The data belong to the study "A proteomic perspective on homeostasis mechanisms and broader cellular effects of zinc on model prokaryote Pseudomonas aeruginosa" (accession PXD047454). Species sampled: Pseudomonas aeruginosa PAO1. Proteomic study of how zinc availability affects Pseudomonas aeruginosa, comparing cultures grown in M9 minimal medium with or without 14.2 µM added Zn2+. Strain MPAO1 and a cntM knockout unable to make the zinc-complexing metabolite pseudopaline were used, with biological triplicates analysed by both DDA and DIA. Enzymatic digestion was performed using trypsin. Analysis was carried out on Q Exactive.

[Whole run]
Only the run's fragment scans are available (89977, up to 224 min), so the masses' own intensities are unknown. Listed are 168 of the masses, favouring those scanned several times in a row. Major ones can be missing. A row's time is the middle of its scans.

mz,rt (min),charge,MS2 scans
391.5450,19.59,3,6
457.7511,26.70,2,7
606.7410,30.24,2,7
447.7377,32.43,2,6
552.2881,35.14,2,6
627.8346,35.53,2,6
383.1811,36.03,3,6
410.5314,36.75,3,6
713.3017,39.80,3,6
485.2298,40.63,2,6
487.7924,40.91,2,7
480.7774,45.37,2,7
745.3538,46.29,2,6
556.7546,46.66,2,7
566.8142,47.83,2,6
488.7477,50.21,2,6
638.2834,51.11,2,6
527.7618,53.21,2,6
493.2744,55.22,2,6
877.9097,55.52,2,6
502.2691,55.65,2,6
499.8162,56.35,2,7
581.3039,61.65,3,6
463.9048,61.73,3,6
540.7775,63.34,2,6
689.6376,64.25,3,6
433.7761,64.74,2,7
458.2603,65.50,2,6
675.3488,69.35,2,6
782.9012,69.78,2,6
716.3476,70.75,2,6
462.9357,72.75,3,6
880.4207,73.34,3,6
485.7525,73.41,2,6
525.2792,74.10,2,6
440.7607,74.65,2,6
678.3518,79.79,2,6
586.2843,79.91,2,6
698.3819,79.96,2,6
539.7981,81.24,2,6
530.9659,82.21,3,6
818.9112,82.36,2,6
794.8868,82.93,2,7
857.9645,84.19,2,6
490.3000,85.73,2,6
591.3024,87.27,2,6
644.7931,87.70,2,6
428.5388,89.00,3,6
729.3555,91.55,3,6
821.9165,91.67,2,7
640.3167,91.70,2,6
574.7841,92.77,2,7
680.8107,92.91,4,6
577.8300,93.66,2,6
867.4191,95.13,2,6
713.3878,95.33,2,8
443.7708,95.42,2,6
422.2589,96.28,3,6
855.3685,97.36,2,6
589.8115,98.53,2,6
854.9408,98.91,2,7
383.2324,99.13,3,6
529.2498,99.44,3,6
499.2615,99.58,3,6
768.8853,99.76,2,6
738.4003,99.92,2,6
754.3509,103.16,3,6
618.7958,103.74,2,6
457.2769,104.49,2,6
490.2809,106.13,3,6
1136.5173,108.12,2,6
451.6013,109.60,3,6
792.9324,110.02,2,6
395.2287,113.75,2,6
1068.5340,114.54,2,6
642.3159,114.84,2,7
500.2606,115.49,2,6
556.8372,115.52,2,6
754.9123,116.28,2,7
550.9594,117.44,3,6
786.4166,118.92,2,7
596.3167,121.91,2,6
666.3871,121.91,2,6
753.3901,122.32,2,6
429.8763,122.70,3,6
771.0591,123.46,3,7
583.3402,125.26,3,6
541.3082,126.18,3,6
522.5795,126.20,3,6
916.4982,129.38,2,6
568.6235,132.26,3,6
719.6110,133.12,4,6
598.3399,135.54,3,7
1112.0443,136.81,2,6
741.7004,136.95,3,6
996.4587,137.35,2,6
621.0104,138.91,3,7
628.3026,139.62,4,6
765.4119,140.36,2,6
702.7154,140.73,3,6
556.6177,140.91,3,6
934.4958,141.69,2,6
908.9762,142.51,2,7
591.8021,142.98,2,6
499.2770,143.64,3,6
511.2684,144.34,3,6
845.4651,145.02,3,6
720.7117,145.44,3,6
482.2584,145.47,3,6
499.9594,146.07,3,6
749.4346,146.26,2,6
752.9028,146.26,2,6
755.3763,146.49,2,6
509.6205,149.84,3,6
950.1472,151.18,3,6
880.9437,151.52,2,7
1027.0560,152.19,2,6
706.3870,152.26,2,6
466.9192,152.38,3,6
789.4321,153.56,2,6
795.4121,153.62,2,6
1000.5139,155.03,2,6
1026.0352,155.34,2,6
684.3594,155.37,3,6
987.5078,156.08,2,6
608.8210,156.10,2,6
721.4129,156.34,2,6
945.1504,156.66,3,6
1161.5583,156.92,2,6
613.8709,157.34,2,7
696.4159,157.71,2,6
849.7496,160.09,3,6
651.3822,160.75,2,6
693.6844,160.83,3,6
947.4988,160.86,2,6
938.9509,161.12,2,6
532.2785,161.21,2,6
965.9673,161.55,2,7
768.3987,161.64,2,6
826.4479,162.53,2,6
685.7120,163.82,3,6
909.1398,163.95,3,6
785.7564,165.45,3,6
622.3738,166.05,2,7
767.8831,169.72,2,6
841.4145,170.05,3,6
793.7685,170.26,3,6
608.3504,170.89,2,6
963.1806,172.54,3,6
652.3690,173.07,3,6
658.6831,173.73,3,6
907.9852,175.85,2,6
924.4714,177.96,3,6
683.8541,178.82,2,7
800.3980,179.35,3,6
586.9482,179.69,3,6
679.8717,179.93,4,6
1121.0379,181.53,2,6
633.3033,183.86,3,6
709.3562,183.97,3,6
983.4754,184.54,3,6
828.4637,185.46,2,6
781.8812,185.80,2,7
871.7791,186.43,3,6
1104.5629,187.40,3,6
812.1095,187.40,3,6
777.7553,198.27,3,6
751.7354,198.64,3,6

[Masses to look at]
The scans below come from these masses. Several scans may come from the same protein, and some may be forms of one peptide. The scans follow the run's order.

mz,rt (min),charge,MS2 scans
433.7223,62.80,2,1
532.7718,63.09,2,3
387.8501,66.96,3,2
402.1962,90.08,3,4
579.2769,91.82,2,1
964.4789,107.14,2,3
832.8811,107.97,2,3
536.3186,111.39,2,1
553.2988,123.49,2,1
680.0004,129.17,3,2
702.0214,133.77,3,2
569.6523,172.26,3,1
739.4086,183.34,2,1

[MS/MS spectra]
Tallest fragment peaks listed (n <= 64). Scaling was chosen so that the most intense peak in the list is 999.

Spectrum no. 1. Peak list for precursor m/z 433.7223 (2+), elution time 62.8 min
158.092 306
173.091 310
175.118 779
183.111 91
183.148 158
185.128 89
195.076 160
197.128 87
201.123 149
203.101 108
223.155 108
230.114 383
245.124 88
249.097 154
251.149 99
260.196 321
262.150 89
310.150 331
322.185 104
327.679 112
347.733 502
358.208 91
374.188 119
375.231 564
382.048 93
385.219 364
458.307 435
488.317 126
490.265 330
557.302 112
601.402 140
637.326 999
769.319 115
First choice: TQFDLSR - firm, 99%
Protein: Multidrug resistance protein MdtA-like barrel-sandwich hybrid domain-containing protein (PA3402, Q9HYK2)
Ions assigned: 158.092 [y1-17] | 175.118 [y1] | 183.111 [int(LS-18)] | 201.123 [int(LS)] | 230.114 [b2] | 245.124 [y2-17] | 262.150 [y2] | 358.208 [y3-17] | 374.188 [y6-18^2+] | 375.231 [y3] | 490.265 [y4] | 637.326 [y5]

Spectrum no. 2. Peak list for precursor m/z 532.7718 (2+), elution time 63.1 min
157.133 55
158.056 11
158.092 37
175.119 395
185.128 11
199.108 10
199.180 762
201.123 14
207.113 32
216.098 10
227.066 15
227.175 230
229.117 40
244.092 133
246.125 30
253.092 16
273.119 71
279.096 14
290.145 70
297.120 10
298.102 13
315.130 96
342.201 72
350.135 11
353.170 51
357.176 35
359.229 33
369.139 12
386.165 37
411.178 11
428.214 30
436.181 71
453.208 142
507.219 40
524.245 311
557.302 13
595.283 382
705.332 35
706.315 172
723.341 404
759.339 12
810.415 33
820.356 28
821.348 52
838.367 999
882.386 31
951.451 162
First choice: LLDQAAYDR - firm, 99%
Protein: Glycine cleavage system H protein 1 (gcvH1, Q9I136)
Ions assigned: 158.092 [y1-17] | 175.119 [y1] | 199.180 [a2] | 201.123 [int(LD-28)] | 216.098 [int(DQ-28)] | 227.175 [b2] | 229.117 [int(LD)] | 244.092 [int(DQ)] | 273.119 [y2-17] | 279.096 [int(YD)] | 290.145 [y2] | 315.130 [int(DQA)] | 342.201 [b3] | 350.135 [int(AYD)] | 353.170 [y6-18^2+] | 357.176 [int(LDQ)] | 386.165 [int(DQAA)] | 411.178 [y7-17^2+] | 428.214 [int(LDQA)] | 436.181 [y3-17] | 453.208 [y3] | 507.219 [y4-17] | 524.245 [y4] | 595.283 [y5] | 705.332 [y6-18] | 706.315 [y6-17] | 723.341 [y6] | 820.356 [y7-18] | 821.348 [y7-17] | 838.367 [y7] | 951.451 [y8]

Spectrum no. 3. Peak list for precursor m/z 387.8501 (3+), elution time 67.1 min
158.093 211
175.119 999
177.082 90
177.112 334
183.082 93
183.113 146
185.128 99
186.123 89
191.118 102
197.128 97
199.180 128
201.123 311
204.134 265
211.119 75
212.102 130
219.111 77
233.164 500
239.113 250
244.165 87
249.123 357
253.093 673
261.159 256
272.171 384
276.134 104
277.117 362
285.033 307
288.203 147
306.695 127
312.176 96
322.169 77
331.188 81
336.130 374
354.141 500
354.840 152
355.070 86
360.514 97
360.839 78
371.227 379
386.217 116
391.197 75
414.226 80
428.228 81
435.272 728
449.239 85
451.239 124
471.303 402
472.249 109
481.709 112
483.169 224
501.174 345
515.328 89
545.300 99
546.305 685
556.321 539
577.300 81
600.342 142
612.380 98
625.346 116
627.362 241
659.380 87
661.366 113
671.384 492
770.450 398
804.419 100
First choice: DHTM[Oxidation]PEFLR - firm, 99%
Protein: Arginine/ornithine antiporter (arcD, P18275)
Ions assigned: 158.093 [y1-17] | 175.119 [y1] | 253.093 [b2] | 288.203 [y2] | 331.188 [y5^2+] | 336.130 [b3-18] | 354.141 [b3] | 435.272 [y3] | 483.169 [b4-18] | 501.174 [b4] | 546.305 [y4-18] | 661.366 [y5]

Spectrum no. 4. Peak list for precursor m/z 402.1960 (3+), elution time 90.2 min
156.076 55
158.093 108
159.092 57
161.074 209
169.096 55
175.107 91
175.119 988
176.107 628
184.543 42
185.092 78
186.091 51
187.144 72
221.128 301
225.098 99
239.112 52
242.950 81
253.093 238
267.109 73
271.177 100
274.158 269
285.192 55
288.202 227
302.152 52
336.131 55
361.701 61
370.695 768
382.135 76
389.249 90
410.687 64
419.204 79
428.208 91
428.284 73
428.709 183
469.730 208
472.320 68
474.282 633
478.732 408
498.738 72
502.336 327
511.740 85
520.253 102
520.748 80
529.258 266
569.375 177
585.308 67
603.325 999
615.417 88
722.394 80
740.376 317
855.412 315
First choice: FTTDHEWLR - firm, 99%
Protein: Glycine cleavage system H protein 1 (gcvH1, Q9I136)
Ions assigned: 158.093 [y1-17] | 159.092 [Imm-W] | 175.119 [y1] | 221.128 [a2] | 225.098 [int(DH-28)] | 239.112 [int(HE-28)] | 253.093 [int(DH)] | 267.109 [int(HE)] | 271.177 [y2-17] | 288.202 [y2] | 370.695 [y5^2+] | 382.135 [int(DHE)] | 419.204 [y6-18^2+] | 428.208 [y6^2+] | 469.730 [y7-18^2+] | 474.282 [y3] | 478.732 [y7^2+] | 520.253 [y8-18^2+] | 520.748 [y8-17^2+] | 529.258 [y8^2+] | 585.308 [y4-18] | 603.325 [y4] | 855.412 [y6]

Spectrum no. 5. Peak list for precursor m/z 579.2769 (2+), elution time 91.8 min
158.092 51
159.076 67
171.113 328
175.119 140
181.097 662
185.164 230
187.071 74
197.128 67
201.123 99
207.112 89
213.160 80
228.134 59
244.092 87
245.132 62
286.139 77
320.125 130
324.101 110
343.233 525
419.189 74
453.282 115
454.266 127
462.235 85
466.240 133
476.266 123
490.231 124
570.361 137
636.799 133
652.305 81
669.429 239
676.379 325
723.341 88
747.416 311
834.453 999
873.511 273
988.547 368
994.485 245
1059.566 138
First choice: YC[Carbamidomethyl]SASIMLGR - firm, 99%
Protein: OsmC family protein (PA0653, G3XDA4)
Ions assigned: 158.092 [y1-17] | 175.119 [y1] | 324.101 [b2] | 476.266 [y4] | 676.379 [y6] | 747.416 [y7] | 834.453 [y8] | 994.485 [y9]
Likely interfering peptide: VADGFVVQPVK, charge 2, m/z 579.83; its peaks: 171.113 [b2] | 286.139 [b3] | 343.233 [y3] | 490.231 [b5] | 570.361 [y5] | 669.429 [y6] | 988.547 [y9]

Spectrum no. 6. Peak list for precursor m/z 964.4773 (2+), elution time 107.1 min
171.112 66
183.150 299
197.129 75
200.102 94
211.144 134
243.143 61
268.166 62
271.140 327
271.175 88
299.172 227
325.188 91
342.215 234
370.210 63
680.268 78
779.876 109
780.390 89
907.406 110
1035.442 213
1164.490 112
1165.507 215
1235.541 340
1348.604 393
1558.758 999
First choice: VAAGAPILAEQNIEESC[Carbamidomethyl]R - firm, 99%
Protein: LexA repressor (lexA, P37452)
Ions assigned: 171.112 [b2] | 183.150 [int(PI-28)] | 200.102 [int(AAG)] | 211.144 [int(PI)] | 271.140 [int(AAGA)] | 271.175 [a4] | 299.172 [b4] | 342.215 [a5] | 370.210 [b5] | 680.268 [y5] | 779.876 [y13^2+] | 907.406 [y7] | 1035.442 [y8] | 1164.490 [y9] | 1235.541 [y10] | 1348.604 [y11] | 1558.758 [y13]

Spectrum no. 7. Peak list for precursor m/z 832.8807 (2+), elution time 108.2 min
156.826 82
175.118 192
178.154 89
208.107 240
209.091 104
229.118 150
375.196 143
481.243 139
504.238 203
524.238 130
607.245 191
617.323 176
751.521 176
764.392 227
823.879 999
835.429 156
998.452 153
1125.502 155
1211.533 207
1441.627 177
First choice: QPVESC[Carbamidomethyl]EAFLEAER - firm, 99%
Protein: OsmC family protein (PA0653, G3XDA4)
Ions assigned: 175.118 [y1] | 208.107 [b2-18] | 209.091 [b2-17] | 229.118 [int(VE)] | 375.196 [y3] | 504.238 [y4] | 524.238 [b5-17] | 617.323 [y5] | 764.392 [y6] | 823.879 [precursor-18^2+] | 835.429 [y7] | 1211.533 [y10]

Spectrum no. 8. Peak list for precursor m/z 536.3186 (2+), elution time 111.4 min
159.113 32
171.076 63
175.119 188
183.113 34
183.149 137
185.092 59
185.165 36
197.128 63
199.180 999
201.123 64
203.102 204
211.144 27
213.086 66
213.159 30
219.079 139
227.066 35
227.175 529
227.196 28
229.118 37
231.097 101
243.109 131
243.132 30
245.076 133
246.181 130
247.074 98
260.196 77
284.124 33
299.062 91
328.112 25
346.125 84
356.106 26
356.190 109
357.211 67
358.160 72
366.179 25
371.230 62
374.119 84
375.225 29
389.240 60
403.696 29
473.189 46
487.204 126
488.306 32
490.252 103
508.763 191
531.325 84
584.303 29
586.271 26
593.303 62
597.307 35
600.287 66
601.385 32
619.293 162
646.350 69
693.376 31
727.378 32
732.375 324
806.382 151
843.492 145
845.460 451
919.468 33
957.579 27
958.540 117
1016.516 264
First choice: ILIIEDEVK - firm, 99%
Protein: Probable two-component response regulator (PA2523, G3XD16)
Ions assigned: 199.180 [a2] | 201.123 [int(EV-28)] | 227.066 [int(ED-18)] | 227.175 [b2] | 229.118 [int(EV)] | 243.132 [int(IE)] | 245.076 [int(ED)] | 246.181 [y2] | 356.106 [int(EDE-18)] | 357.211 [y3-18] | 358.160 [int(IED)] | 374.119 [int(EDE)] | 375.225 [y3] | 473.189 [int(EDEV)] | 487.204 [int(IEDE)] | 490.252 [y4] | 619.293 [y5] | 732.375 [y6] | 845.460 [y7] | 958.540 [y8]

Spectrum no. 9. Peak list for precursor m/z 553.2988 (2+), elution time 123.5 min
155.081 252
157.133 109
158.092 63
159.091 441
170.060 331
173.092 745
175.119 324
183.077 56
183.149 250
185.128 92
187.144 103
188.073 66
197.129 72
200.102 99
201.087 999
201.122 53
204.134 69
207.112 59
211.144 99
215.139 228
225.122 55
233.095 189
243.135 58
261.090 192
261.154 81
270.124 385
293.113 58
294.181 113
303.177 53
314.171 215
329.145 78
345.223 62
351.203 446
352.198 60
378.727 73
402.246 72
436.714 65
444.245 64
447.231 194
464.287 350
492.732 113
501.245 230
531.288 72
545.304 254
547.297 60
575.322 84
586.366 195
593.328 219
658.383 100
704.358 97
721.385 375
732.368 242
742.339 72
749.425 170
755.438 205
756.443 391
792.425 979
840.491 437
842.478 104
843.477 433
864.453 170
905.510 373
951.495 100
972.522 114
First choice: AEIAQELGFK - firm, 99%
Protein: LexA repressor (lexA, P37452)
Ions assigned: 173.092 [a2] | 183.077 [b2-18] | 201.087 [b2] | 294.181 [y2] | 314.171 [b3] | 329.145 [int(AQE)] | 351.203 [y3] | 464.287 [y4] | 575.322 [y5-18] | 593.328 [y5] | 704.358 [y6-17] | 721.385 [y6] | 792.425 [y7] | 905.510 [y8]
Likely interfering peptide: MESPLAELGR, charge 2, m/z 551.78; its peaks: 175.119 [y1] | 261.090 [b2] | 345.223 [y3] | 545.304 [y5] | 658.383 [y6] | 755.438 [y7] | 842.478 [y8]

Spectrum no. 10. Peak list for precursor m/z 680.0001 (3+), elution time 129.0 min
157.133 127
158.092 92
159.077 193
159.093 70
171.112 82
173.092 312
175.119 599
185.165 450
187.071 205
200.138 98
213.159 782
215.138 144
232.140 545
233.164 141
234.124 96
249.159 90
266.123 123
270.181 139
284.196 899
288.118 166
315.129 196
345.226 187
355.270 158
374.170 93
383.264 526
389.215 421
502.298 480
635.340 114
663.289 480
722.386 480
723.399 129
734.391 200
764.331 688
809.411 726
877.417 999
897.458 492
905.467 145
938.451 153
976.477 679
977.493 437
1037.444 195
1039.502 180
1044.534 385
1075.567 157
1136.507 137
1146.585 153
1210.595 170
First choice: TADYLHQGLTESGYIVDR - firm, 99%
Protein: Probable two-component response regulator (PA2523, G3XD16)
Ions assigned: 158.092 [y1-17] | 173.092 [b2] | 175.119 [y1] | 288.118 [b3] | 389.215 [y3] | 502.298 [y4] | 722.386 [y6] | 809.411 [y7] | 938.451 [y8] | 1039.502 [y9]

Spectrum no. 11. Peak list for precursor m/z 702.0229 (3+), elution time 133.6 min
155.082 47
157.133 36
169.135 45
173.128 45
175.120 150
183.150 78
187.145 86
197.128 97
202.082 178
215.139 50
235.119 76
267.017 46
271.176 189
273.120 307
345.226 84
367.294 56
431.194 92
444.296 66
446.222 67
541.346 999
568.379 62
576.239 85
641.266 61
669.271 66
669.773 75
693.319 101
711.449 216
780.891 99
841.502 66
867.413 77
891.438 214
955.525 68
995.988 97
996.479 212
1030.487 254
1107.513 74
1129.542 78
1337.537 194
First choice: IPGFEPHAANDDEGLPVIGR - good, 90%
Protein: LexA repressor (lexA, P37452)
Ions assigned: 155.082 [int(PG)] | 169.135 [int(PV-28)] | 175.120 [y1] | 183.150 [a2] | 197.128 [int(PV)] | 235.119 [int(PH)] | 271.176 [y5^2+] | 345.226 [y3] | 431.194 [int(PGFE)] | 444.296 [y4] | 541.346 [y5] | 711.449 [y7] | 780.891 [y15^2+] | 955.525 [y9] | 995.988 [y19^2+]

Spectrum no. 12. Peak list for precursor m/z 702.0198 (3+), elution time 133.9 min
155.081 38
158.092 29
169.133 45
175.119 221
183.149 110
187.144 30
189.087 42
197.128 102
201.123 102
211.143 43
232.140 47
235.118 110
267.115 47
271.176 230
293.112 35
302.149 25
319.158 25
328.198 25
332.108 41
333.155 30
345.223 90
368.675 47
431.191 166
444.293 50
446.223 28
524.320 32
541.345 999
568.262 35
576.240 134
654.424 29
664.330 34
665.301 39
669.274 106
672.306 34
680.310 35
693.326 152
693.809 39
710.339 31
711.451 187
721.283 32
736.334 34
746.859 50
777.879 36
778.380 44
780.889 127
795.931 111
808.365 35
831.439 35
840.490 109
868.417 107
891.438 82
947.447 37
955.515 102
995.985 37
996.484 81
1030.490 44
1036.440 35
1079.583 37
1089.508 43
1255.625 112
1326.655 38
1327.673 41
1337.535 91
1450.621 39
Same precursor as scan 11 and at about the same time. Shared peaks include scan 11's y3, y4, y5, y5^2+, y7, y9, y15^2+ and y19^2+.
First choice: IPGFEPHAANDDEGLPVIGR - firm, 99%
Protein: LexA repressor (lexA, P37452)
Ions assigned: 155.081 [int(PG)] | 158.092 [y1-17] | 169.133 [int(PV-28)] | 175.119 [y1] | 183.149 [a2] | 197.128 [int(PV)] | 211.143 [b2] | 232.140 [y2] | 235.118 [int(PH)] | 271.176 [y5^2+] | 302.149 [int(PGF)] | 328.198 [y3-17] | 345.223 [y3] | 431.191 [int(PGFE)] | 444.293 [y4] | 524.320 [y5-17] | 541.345 [y5] | 654.424 [y6] | 665.301 [int(PGFEPH)] | 711.451 [y7] | 778.380 [b7] | 780.889 [y15^2+] | 840.490 [y8] | 947.447 [y18^2+] | 955.515 [y9] | 995.985 [y19^2+] | 996.484 [y19^2+ isotope] | 1255.625 [y12] | 1326.655 [y13] | 1450.621 [b14]

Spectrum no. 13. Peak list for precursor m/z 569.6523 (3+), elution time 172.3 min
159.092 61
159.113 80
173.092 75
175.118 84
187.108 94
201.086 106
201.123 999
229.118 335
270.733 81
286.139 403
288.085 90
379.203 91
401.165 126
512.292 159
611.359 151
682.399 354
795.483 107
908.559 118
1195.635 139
First choice: DIGILDGDLLAVHVTR - firm, 99%
Protein: LexA repressor (lexA, P37452)
Ions assigned: 175.118 [y1] | 201.123 [a2] | 229.118 [b2] | 286.139 [b3] | 401.165 [int(LDGD)] | 512.292 [y4] | 611.359 [y5] | 682.399 [y6] | 795.483 [y7] | 908.559 [y8]

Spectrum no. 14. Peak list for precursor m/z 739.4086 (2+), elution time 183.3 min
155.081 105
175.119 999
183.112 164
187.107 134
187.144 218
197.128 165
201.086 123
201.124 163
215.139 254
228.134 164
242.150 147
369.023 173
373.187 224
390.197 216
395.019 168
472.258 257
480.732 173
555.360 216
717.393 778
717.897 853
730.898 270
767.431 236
First choice: unassigned

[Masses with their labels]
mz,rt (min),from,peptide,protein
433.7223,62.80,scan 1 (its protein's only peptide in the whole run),TQFDLSR,Multidrug resistance protein MdtA-like barrel-sandwich hybrid domain-containing protein (Q9HYK2) (rests on one peptide)
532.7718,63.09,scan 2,LLDQAAYDR,gcvH1
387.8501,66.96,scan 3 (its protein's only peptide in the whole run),DHTM[Oxidation]PEFLR,arcD (rests on one peptide)
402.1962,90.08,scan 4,FTTDHEWLR,gcvH1
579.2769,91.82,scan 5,YC[Carbamidomethyl]SASIMLGR,OsmC family protein (G3XDA4)
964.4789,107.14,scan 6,VAAGAPILAEQNIEESC[Carbamidomethyl]R,lexA
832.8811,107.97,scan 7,QPVESC[Carbamidomethyl]EAFLEAER,OsmC family protein (G3XDA4)
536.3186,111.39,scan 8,ILIIEDEVK,Probable two-component response regulator (G3XD16)
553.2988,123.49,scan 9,AEIAQELGFK,lexA
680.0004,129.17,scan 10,TADYLHQGLTESGYIVDR,Probable two-component response regulator (G3XD16)
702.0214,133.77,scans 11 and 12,IPGFEPHAANDDEGLPVIGR,lexA
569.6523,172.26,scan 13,DIGILDGDLLAVHVTR,lexA
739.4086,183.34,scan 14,no label,-

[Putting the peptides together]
- Scans 2 and 4: 2 peptides of Glycine cleavage system H protein 1 (gcvH1, Q9I136). These scans cover residues 6-14 and 111-119 of its 127 residues.
- Scans 5 and 7: 2 peptides of OsmC family protein (PA0653, G3XDA4). These scans cover residues 65-78 and 116-125 of its 140 residues.
- Scans 6, 9, 11, 12 and 13: 4 peptides of LexA repressor (lexA, P37452). These scans cover residues 29-38, 68-105 and 128-143 of its 204 residues.
- Scans 8 and 10: 2 peptides of Probable two-component response regulator (PA2523, G3XD16). These scans cover residues 3-29 of its 224 residues.